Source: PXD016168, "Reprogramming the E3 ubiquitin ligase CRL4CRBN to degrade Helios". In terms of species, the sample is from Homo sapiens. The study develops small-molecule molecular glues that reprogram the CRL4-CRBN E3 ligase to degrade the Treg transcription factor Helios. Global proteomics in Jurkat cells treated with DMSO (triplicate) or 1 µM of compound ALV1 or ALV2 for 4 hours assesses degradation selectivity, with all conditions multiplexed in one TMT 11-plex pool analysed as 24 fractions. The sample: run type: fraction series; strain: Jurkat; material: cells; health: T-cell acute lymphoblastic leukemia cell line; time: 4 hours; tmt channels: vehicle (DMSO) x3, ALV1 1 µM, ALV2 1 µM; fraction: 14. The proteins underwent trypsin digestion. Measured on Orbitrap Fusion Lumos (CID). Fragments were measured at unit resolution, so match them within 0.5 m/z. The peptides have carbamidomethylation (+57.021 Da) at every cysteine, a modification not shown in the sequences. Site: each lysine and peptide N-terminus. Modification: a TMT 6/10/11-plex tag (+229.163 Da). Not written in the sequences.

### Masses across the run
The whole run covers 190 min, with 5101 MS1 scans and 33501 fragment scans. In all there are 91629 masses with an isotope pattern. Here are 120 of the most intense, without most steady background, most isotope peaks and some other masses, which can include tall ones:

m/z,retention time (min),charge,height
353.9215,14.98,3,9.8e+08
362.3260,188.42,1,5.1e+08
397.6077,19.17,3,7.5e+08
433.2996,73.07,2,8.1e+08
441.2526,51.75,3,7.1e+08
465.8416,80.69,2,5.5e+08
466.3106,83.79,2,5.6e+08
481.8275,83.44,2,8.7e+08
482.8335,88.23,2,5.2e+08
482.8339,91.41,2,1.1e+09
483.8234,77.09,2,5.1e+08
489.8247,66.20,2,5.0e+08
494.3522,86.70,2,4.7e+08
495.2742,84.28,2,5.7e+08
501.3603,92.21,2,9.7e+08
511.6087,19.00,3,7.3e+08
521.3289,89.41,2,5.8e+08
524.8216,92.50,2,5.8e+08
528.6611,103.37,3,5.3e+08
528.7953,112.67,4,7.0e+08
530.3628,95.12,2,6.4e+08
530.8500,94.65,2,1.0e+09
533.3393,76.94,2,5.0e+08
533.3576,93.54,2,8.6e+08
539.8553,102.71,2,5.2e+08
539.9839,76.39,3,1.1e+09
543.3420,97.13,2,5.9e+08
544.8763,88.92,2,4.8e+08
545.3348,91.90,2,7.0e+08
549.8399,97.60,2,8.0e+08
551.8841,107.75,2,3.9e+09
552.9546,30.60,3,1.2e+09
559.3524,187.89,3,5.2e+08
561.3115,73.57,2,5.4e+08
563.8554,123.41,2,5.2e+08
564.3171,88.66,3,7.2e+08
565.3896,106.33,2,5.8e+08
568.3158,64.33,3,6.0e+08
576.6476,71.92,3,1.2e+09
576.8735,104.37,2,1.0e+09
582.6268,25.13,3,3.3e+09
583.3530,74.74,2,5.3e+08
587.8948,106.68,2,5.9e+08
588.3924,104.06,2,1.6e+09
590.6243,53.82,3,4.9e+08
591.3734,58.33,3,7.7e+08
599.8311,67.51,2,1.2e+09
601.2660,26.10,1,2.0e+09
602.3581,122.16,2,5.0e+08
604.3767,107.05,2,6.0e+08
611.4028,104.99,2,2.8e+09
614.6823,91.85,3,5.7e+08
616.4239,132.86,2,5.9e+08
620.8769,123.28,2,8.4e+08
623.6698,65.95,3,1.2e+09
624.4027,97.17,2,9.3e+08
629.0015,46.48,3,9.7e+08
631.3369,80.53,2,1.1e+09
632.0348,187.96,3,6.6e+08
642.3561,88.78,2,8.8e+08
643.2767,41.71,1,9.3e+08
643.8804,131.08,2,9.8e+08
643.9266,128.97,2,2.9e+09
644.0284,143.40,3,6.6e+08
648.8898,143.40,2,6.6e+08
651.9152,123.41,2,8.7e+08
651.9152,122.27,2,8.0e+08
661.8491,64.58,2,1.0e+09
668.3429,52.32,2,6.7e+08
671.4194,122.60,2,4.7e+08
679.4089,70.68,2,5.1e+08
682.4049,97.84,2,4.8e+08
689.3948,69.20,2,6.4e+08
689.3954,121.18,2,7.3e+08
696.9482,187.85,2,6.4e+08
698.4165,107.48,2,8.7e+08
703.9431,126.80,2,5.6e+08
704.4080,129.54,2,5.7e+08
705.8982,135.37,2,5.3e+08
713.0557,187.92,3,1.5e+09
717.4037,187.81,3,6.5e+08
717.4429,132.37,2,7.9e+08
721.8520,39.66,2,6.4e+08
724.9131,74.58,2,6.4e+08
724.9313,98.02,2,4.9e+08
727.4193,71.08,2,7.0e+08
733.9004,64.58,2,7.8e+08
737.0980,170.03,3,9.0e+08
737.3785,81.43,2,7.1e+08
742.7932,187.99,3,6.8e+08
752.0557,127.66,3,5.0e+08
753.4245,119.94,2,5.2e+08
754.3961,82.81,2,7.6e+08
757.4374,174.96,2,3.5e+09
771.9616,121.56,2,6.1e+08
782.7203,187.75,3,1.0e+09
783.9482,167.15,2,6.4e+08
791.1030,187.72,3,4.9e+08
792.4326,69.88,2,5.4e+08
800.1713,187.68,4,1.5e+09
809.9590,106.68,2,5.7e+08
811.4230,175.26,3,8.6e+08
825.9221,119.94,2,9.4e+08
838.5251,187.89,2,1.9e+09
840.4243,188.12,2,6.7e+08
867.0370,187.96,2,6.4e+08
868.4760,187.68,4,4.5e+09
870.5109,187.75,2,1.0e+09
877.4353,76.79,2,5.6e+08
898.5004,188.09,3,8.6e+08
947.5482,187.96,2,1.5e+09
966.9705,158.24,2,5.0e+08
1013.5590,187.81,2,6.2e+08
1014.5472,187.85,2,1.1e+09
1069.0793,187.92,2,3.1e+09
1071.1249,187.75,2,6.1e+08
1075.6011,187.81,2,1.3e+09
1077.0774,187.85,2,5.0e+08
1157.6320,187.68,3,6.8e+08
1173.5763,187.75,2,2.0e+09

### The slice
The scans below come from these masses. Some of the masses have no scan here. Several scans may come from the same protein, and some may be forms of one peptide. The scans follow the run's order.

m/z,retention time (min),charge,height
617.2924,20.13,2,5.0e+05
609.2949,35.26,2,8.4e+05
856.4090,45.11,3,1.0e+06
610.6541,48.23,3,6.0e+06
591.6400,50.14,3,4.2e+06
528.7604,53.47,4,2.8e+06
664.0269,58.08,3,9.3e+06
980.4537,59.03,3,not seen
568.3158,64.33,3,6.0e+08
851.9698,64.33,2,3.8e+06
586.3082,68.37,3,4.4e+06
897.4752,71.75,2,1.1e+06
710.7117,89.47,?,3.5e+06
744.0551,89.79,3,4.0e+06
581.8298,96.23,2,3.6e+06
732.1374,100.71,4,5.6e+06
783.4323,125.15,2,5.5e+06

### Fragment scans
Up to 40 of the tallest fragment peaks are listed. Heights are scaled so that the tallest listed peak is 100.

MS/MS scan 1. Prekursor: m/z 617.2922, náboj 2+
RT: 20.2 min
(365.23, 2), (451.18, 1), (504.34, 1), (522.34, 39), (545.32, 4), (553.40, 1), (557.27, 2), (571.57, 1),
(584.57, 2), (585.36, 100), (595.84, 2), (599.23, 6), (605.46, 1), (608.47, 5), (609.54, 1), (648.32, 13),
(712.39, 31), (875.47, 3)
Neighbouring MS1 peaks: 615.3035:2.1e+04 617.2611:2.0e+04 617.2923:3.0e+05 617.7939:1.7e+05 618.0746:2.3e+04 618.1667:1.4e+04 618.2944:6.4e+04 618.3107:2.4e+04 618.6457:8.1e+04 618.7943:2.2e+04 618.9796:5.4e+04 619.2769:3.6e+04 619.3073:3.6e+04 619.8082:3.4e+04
Peak annotations: 522.34 is y4, 608.47 is precursor-H2O^2, 712.39 is b4, 875.47 is b5
Sequences that fit:
  YM[Oxidation]GDYPSR | fairly confident
Source protein: Unconventional myosin-VIIb (MYO7B, Q6PIF6)

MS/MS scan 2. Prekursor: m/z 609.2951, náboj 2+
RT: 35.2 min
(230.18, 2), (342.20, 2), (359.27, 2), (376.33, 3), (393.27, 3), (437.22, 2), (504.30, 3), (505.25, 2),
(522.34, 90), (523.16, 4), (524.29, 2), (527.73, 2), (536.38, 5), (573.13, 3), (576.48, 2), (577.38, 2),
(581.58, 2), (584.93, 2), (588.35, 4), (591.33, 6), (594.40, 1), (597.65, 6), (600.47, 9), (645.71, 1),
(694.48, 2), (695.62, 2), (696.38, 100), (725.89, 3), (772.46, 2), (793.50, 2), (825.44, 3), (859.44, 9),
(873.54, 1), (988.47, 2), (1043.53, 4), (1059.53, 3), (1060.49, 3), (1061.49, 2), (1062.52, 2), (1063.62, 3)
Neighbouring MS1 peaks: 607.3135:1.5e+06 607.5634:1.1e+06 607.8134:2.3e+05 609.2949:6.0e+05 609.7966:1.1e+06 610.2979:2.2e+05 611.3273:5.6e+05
Against scan 1, the neutral mass is about 15.99 Da lighter. Recurring here: that scan's y4. Moved by the same mass: scan 1's b4 to 696.38, b5 to 859.44.
Peak annotations: 359.27 is y3, 393.27 is b1, 504.30 is y4-H2O, 522.34 is y4, 523.16 is y4 iso1, 524.29 is b2, 600.47 is precursor-H2O^2, 696.38 is b4, 825.44 is y7, 859.44 is b5, 1043.53 is b7
Sequences that fit:
  YMGDYPSR | confident
Source protein: Unconventional myosin-VIIb (MYO7B, Q6PIF6)

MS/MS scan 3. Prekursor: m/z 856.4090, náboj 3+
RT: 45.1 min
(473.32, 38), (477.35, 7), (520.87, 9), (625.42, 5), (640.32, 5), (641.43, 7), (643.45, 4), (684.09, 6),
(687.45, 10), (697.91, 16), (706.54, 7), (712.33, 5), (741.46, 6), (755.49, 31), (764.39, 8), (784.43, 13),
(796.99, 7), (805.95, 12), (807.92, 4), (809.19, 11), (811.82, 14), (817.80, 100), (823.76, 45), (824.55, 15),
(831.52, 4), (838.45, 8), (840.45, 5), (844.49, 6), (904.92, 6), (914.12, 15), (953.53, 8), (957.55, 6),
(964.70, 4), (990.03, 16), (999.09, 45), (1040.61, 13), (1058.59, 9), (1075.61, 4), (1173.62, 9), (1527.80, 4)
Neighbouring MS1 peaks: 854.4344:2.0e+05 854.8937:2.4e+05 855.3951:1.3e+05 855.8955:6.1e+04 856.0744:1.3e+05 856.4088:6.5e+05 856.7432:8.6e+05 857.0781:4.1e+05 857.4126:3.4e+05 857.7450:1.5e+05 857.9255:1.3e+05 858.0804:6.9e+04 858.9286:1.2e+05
Peak annotations: 473.32 is y2, 477.35 is b6^2, 520.87 is b7^2, 640.32 is y3, 641.43 is b10^2, 643.45 is y4-H3PO4, 687.45 is b4, 697.91 is b11^2, 741.46 is y4, 755.49 is b12^2, 764.39 is y12^2, 796.99 is b13-H2O^2, 805.95 is b13^2, 807.92 is y13^2, 823.76 is precursor-H3PO4^3, 840.45 is b14-H2O^2, 904.92 is b15-H2O^2, 914.12 is b15^2, 953.53 is b6, 957.55 is y6, 964.70 is b16^2, 990.03 is y17-H3PO4^2 or y16^2, 999.09 is b17-H3PO4^2, 1040.61 is b7, 1058.59 is y7, 1075.61 is y8-H3PO4, 1173.62 is y8, 1527.80 is y12
Sequences that fit:
  TCPVHESPSGIDTSETS[Phospho]PK | confident
Source protein: GON-4-like protein (GON4L, Q3T8J9)

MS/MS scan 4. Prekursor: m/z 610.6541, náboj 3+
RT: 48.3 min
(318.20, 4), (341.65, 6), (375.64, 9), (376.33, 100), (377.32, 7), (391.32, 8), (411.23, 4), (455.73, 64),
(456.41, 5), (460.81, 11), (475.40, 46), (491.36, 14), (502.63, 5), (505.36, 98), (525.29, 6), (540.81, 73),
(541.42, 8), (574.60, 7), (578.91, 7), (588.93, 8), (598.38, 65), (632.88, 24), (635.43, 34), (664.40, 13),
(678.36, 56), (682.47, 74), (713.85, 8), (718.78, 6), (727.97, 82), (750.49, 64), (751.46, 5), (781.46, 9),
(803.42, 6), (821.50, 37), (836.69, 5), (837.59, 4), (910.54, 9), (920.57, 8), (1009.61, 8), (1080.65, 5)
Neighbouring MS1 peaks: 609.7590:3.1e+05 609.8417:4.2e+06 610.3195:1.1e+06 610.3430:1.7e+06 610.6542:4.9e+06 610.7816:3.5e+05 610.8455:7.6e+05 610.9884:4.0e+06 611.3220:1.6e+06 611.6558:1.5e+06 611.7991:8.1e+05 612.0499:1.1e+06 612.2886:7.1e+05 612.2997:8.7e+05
Peak annotations: 318.20 is y3^2, 341.65 is b4^2, 375.64 is y4^2, 376.33 is y1, 377.32 is y1 iso1, 391.32 is b5^2, 411.23 is y5^2, 455.73 is b6^2, 460.81 is y6^2, 475.40 is y2, 491.36 is y11^3, 505.36 is b7^2, 525.29 is y7^2, 540.81 is b8^2, 598.38 is b9^2, 635.43 is y3, 664.40 is b4-H2O, 678.36 is b10^2, 682.47 is b4, 727.97 is b11^2, 750.49 is y4, 751.46 is y4 iso1, 781.46 is b5, 803.42 is y5-H2O, 821.50 is y5, 910.54 is b6, 920.57 is y6, 1009.61 is b7, 1080.65 is b8
Sequences that fit:
  EHDAVEVADCVK | confident
Source protein: Centriolar coiled-coil protein of 110 kDa (CCP110, O43303)

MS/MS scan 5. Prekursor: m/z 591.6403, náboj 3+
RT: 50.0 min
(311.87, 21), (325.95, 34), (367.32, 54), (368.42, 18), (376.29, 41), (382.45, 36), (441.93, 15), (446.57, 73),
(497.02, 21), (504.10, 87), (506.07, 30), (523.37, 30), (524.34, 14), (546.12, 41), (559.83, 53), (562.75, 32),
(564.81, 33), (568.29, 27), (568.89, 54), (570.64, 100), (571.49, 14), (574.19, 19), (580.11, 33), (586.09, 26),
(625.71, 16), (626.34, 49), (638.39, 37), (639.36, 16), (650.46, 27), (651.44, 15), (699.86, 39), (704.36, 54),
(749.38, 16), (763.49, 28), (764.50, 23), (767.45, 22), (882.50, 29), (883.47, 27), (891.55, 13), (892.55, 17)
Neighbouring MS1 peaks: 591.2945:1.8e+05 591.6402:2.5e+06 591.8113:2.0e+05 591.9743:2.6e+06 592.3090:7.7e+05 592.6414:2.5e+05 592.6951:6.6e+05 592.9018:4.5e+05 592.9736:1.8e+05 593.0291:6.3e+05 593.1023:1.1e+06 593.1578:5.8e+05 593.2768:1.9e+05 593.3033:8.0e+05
Peak annotations: 325.95 is b3^2, 367.32 is b1, 368.42 is b1 iso1, 376.29 is y1, 382.45 is b4^2, 441.93 is y5^2, 446.57 is b5^2, 504.10 is b6^2, 506.07 is y6^2, 523.37 is y2, 562.75 is y7^2, 568.29 is b7^2, 638.39 is y3, 639.36 is y3 iso1, 650.46 is b3, 651.44 is b3 iso1, 749.38 is y4-H2O, 763.49 is b4, 767.45 is y4, 882.50 is y5, 891.55 is b5
Sequences that fit:
  HPWLQDEDM[Oxidation]K | confident
Source protein: Serine/threonine-protein kinase Chk2 (CHEK2, O96017)

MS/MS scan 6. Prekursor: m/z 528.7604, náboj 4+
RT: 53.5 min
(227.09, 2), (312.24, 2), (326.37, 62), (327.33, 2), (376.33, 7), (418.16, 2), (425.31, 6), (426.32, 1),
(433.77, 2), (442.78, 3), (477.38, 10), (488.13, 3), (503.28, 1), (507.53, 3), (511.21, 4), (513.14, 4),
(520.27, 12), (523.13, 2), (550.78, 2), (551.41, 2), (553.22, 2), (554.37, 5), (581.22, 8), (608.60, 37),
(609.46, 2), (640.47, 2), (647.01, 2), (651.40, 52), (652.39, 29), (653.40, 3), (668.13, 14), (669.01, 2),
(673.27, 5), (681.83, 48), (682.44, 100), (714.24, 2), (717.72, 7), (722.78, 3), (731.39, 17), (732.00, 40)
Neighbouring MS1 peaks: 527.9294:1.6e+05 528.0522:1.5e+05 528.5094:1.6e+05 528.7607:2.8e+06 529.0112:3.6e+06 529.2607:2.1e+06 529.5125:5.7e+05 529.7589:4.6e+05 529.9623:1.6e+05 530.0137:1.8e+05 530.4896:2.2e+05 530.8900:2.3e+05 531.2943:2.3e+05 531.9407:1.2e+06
Peak annotations: 326.37 is y5^2, 425.31 is y3, 426.32 is y3 iso1, 554.37 is y4, 608.60 is b9^2, 651.40 is y5, 652.39 is y5 iso1, 681.83 is b10^2, 731.39 is b11^2
Sequences that fit:
  SSVHSEEDDFVPELHR | confident
Source protein: Rho GTPase-activating protein 32 (ARHGAP32, A7KAX9)

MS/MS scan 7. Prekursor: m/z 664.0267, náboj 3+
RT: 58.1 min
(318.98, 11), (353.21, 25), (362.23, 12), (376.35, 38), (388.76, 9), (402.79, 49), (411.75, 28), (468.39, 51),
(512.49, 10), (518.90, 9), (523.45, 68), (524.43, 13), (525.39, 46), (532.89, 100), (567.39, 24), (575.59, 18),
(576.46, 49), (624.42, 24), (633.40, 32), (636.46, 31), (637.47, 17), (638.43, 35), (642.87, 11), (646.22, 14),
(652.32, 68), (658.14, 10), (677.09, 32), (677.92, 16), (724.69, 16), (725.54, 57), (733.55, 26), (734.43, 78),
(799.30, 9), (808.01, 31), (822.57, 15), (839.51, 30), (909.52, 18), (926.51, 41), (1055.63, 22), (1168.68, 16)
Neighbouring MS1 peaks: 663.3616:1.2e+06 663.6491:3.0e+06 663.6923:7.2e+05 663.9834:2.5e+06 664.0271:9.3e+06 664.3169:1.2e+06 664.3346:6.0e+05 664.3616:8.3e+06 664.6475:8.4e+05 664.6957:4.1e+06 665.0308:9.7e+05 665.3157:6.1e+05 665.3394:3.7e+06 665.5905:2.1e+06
Peak annotations: 362.23 is b5^2, 376.35 is y1, 411.75 is b6^2, 468.39 is b7^2, 523.45 is y2, 524.43 is y2 iso1, 525.39 is b3, 532.89 is b8^2, 567.39 is b9-H2O^2, 576.46 is b9^2, 624.42 is b10-H2O^2, 633.40 is b10^2, 638.43 is y3, 658.14 is precursor-H2O^3, 677.09 is b11^2, 724.69 is y11-H2O^2, 725.54 is y4, 733.55 is y11^2, 734.43 is b12^2, 808.01 is b13^2, 822.57 is b6, 839.51 is y5, 909.52 is y6-NH3, 926.51 is y6, 1055.63 is y7, 1168.68 is y8
Sequences that fit:
  TGHPTVLESNSDFK | confident
Source protein: Centriolar coiled-coil protein of 110 kDa (CCP110, O43303)

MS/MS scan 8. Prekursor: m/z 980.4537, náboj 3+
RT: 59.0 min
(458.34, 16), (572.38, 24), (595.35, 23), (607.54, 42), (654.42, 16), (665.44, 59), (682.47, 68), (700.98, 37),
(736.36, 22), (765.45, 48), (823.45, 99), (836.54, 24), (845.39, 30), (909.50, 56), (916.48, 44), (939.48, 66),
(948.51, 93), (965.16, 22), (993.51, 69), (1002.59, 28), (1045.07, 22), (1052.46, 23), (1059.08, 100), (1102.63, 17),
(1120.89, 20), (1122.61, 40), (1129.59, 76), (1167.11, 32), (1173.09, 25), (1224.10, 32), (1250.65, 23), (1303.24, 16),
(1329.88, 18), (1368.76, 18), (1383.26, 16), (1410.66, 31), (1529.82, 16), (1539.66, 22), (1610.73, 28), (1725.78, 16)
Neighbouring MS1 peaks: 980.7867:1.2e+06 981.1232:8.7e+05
Peak annotations: 458.34 is b2, 572.38 is b9^2, 595.35 is b3, 607.54 is y5, 654.42 is a4, 665.44 is b11^2, 682.47 is b4, 700.98 is b12^2, 736.36 is y6, 765.45 is b13^2, 823.45 is y7, 836.54 is b6, 845.39 is b14^2, 909.50 is b15^2, 965.16 is b16-H2O^2, 993.51 is y9, 1002.59 is b17^2, 1052.46 is y19^2, 1059.08 is b18^2, 1102.63 is b19^2, 1122.61 is y10, 1129.59 is y21^2, 1167.11 is b20^2, 1173.09 is y22^2, 1224.10 is b21^2, 1250.65 is y11, 1303.24 is b23^2, 1329.88 is b11, 1383.26 is b24^2, 1410.66 is y12, 1529.82 is b13, 1539.66 is y13, 1610.73 is y14, 1725.78 is y15
Sequences that fit:
  VEHSPGPPLADAECQEGLSENSACR | confident
Source protein: GON-4-like protein (GON4L, Q3T8J9)

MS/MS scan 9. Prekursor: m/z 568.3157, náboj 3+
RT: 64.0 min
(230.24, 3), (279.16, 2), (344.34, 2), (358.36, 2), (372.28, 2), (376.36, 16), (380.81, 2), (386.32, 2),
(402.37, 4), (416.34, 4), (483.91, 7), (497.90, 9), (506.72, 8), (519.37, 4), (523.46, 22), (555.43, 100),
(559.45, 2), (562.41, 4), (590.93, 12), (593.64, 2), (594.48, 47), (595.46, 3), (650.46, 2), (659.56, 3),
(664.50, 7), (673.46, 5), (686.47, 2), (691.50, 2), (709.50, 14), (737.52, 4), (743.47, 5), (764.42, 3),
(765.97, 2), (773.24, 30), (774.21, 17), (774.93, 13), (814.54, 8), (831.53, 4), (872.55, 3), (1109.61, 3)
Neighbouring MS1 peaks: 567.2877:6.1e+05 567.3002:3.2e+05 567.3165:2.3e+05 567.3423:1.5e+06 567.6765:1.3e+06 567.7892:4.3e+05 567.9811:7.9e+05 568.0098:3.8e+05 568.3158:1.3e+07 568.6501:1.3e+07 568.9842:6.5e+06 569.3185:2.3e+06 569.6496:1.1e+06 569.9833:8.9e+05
Peak annotations: 376.36 is y1, 386.32 is b1, 416.34 is b6^2, 497.90 is b7^2, 523.46 is y2, 555.43 is b8^2, 562.41 is precursor-H2O^3, 590.93 is b9^2, 594.48 is y3, 595.46 is y3 iso1, 650.46 is y10-H2O^2, 659.56 is y10^2, 664.50 is b10^2, 709.50 is y4, 743.47 is b5-NH3, 814.54 is b6-NH3, 831.53 is b6, 872.55 is y5, 1109.61 is b8
Sequences that fit:
  RPGYGAYDAFK | confident
Source protein: Eukaryotic translation initiation factor 2 subunit 1 (EIF2S1, P05198)

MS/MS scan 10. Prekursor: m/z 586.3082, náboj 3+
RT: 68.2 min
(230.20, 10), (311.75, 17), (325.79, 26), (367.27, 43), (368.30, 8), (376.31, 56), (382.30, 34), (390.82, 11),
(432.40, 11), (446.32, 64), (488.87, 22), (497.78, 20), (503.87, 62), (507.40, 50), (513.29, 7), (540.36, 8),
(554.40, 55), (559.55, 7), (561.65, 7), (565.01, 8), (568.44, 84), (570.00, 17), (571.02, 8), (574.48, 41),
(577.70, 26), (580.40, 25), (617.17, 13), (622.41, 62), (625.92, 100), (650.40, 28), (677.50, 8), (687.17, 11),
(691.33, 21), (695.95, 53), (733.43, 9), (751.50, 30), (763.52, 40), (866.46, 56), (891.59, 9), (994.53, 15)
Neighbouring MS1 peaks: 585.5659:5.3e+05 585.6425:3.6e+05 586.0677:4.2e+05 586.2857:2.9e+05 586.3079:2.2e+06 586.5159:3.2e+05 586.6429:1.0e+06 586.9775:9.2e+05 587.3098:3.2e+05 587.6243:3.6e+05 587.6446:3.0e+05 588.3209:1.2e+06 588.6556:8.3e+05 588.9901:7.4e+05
Compared with scan 5, this peptide measures about 16.00 Da lighter. Recurring here: scan 5's b3, b3^2, b4, b4^2, b5, b6^2, b7^2 and y1. Moved by the same mass, divided by the ion's charge: that scan's y2 to 507.40, y3 to 622.41, y4 to 751.50, y5 to 866.46, y6^2 to 497.78.
Peak annotations: 311.75 is y3^2, 325.79 is b3^2, 367.27 is b1, 368.30 is b1 iso1, 376.31 is y1, 382.30 is b4^2, 446.32 is b5^2 or b2-H2O, 488.87 is y6-H2O^2, 497.78 is y6^2, 503.87 is b6^2, 507.40 is y2, 554.40 is y7^2, 559.55 is b7-H2O^2, 568.44 is b7^2, 580.40 is precursor-H2O^3, 622.41 is y3, 625.92 is b8^2, 650.40 is b3, 691.33 is b9^2, 695.95 is y9^2, 733.43 is y4-H2O, 751.50 is y4, 763.52 is b4, 866.46 is y5, 891.59 is b5, 994.53 is y6
Sequences that fit:
  HPWLQDEDMK | confident
Source protein: Serine/threonine-protein kinase Chk2 (CHEK2, O96017)

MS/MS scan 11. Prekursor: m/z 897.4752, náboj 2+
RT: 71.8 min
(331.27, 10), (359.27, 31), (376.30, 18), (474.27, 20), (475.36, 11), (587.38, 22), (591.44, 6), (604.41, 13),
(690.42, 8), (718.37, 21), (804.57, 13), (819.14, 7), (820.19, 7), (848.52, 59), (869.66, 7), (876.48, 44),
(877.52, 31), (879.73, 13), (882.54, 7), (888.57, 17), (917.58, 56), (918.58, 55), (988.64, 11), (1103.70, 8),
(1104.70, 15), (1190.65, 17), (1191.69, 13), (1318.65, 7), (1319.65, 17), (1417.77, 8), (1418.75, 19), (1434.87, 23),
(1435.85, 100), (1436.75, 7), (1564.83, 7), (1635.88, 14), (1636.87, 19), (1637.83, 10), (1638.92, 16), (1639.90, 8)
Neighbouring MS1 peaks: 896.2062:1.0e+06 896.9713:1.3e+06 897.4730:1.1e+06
Peak annotations: 331.27 is a1, 359.27 is b1, 376.30 is y1, 475.36 is y2, 587.38 is y3-NH3, 604.41 is y3, 690.42 is b4, 718.37 is y11^2, 848.52 is a6, 876.48 is b6, 877.52 is b6 iso1, 917.58 is y6, 1103.70 is y8, 1190.65 is y9, 1191.69 is y9 iso1, 1318.65 is b10, 1319.65 is y10-H2O, 1434.87 is y11
Sequences that fit:
  EPFSGEPSEEVK selected as M+1 | confident
Source protein: GON-4-like protein (GON4L, Q3T8J9)

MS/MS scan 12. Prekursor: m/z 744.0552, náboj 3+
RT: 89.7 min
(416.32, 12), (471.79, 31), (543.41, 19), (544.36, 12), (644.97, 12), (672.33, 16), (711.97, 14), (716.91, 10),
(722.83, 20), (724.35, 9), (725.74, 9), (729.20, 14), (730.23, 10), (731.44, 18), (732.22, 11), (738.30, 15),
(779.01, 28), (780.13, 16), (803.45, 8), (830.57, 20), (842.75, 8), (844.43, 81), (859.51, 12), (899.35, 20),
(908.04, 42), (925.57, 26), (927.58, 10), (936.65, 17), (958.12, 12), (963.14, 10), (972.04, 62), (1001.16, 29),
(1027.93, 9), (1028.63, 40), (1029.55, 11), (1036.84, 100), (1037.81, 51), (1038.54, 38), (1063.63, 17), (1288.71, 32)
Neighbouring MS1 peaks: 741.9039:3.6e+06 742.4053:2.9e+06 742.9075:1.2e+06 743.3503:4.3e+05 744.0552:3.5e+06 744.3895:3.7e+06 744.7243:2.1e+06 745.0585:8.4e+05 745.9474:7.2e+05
Peak annotations: 416.32 is b1, 471.79 is b6^2, 543.41 is y5, 644.97 is y12^2, 672.33 is b3, 722.83 is y13^2, 731.44 is y7, 738.30 is precursor-H2O^3, 779.01 is b12^2, 859.51 is y8, 908.04 is y17^2, 925.57 is b6-NH3, 927.58 is b15-H2O^2, 936.65 is b15^2, 963.14 is b16-H2O^2, 972.04 is b16^2, 1028.63 is b17^2, 1063.63 is y10, 1288.71 is y12
Sequences that fit:
  WQQGGRPQGFQGMPSAIR | confident
Source protein: Polyadenylate-binding protein 4 (PABPC4, Q13310)

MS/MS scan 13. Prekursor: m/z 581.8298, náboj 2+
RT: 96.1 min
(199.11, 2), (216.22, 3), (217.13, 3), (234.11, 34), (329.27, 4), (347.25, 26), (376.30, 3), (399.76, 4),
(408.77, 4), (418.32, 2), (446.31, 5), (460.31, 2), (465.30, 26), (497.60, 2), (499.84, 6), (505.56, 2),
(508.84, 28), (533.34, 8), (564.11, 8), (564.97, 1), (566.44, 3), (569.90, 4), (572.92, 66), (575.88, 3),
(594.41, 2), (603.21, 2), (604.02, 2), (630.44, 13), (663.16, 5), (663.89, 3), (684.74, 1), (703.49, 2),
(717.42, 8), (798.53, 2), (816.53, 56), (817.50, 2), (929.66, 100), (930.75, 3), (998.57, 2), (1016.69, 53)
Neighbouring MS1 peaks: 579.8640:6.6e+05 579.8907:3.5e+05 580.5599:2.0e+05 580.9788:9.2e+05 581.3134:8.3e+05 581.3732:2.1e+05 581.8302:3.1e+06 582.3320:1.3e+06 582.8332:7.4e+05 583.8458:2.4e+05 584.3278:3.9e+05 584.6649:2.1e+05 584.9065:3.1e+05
Peak annotations: 216.22 is y2-H2O, 217.13 is y2-NH3, 234.11 is y2, 329.27 is y3-H2O, 347.25 is y3, 446.31 is y4, 460.31 is b2, 533.34 is y5, 572.92 is precursor-H2O^2, 630.44 is b4, 717.42 is b5, 798.53 is b6-H2O, 816.53 is b6, 817.50 is b6 iso1, 929.66 is b7, 930.75 is b7 iso1, 1016.69 is b8
Sequences that fit:
  TEGLSVLSQ | confident
Source protein: Eukaryotic translation initiation factor 2 subunit 1 (EIF2S1, P05198)

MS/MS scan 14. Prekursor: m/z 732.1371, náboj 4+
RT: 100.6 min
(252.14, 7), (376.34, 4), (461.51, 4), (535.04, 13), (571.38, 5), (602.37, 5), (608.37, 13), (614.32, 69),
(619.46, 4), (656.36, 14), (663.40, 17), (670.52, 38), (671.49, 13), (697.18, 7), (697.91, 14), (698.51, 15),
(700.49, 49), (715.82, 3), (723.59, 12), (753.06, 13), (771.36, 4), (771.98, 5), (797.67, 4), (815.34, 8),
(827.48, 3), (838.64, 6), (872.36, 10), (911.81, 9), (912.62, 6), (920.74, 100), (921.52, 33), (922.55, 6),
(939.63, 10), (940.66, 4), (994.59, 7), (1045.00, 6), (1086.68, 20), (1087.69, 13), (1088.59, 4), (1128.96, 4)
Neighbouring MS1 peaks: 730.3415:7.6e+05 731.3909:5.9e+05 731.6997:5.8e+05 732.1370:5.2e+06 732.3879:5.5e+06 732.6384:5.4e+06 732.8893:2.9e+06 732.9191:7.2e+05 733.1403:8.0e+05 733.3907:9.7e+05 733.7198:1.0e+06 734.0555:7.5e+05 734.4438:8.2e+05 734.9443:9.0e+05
Peak annotations: 376.34 is y1, 571.38 is b3, 602.37 is y4-NH3, 608.37 is y15-H2O^3 or y15-NH3^3, 614.32 is y15^3, 619.46 is y4, 663.40 is y16^3, 670.52 is b4, 671.49 is b4 iso1, 697.91 is y11^2, 753.06 is y19^3, 771.36 is y12^2, 838.64 is b6, 872.36 is y14^2, 911.81 is y15-H2O^2 or a7, 920.74 is y15^2, 939.63 is b7, 940.66 is b7 iso1, 1086.68 is b8, 1087.69 is b8 iso1, 1128.96 is y19^2
Sequences that fit:
  NLNVPATFPNSFPSHTEHSTAAK | confident
Source protein: Centriolar coiled-coil protein of 110 kDa (CCP110, O43303)

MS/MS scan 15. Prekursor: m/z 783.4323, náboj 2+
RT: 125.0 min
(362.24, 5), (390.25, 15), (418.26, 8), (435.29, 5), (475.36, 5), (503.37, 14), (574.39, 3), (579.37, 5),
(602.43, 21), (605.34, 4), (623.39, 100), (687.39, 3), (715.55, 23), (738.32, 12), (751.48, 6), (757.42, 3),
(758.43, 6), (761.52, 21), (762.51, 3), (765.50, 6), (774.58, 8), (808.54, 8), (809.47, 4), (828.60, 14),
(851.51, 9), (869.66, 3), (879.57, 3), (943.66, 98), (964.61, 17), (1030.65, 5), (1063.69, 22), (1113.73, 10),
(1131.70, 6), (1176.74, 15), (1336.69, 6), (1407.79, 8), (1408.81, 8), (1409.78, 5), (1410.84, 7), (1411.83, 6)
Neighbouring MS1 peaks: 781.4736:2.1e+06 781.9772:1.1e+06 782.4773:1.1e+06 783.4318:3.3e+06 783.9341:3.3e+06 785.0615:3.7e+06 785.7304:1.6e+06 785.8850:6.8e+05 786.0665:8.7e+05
Peak annotations: 362.24 is a1, 390.25 is b1, 418.26 is y3-NH3, 435.29 is y3, 475.36 is a2, 503.37 is b2, 574.39 is a3, 602.43 is b3, 605.34 is y5-H2O, 623.39 is y5, 715.55 is b4, 738.32 is y6, 774.58 is precursor-H2O^2, 828.60 is b5, 851.51 is y7, 943.66 is b6, 964.61 is y8, 1030.65 is b7, 1063.69 is y9, 1113.73 is b8-H2O, 1131.70 is b8, 1176.74 is y10
Sequences that fit:
  CIVLIDSTPYR | confident
Source protein: Small ribosomal subunit protein eS8 (RPS8, P62241)

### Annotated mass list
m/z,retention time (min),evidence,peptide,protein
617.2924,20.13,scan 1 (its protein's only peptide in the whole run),YM[Oxidation]GDYPSR,MYO7B (rests on one peptide)
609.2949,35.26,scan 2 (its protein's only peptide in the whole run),YMGDYPSR,MYO7B (rests on one peptide)
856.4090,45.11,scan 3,TCPVHESPSGIDTSETS[Phospho]PK,GON4L
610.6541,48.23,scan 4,EHDAVEVADCVK,CCP110
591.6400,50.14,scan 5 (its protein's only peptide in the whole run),HPWLQDEDM[Oxidation]K,CHEK2 (rests on one peptide)
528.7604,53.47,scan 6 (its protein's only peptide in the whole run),SSVHSEEDDFVPELHR,ARHGAP32 (rests on one peptide)
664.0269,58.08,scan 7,TGHPTVLESNSDFK,CCP110
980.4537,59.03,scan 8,VEHSPGPPLADAECQEGLSENSACR,GON4L
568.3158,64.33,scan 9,RPGYGAYDAFK,EIF2S1
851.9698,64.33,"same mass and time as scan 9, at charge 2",RPGYGAYDAFK,EIF2S1
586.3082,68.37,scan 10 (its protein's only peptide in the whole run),HPWLQDEDMK,CHEK2 (rests on one peptide)
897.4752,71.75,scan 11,EPFSGEPSEEVK selected as M+1,GON4L
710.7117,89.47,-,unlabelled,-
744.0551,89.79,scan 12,WQQGGRPQGFQGMPSAIR,PABPC4
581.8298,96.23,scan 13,TEGLSVLSQ,EIF2S1
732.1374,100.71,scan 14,NLNVPATFPNSFPSHTEHSTAAK,CCP110
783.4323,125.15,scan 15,CIVLIDSTPYR,RPS8

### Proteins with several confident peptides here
- Scans 3, 8 and 11: 3 peptides of GON-4-like protein (GON4L, Q3T8J9). These scans cover residues 154-165, 1265-1289 and 2091-2109 of its 2241 residues.
- Scans 4, 7 and 14: 3 peptides of Centriolar coiled-coil protein of 110 kDa (CCP110, O43303). These scans cover residues 116-138, 264-275 and 329-342 of its 1012 residues.
- Scans 9 and 13: 2 peptides of Eukaryotic translation initiation factor 2 subunit 1 (EIF2S1, P05198). These scans cover residues 144-154 and 245-253 of its 315 residues.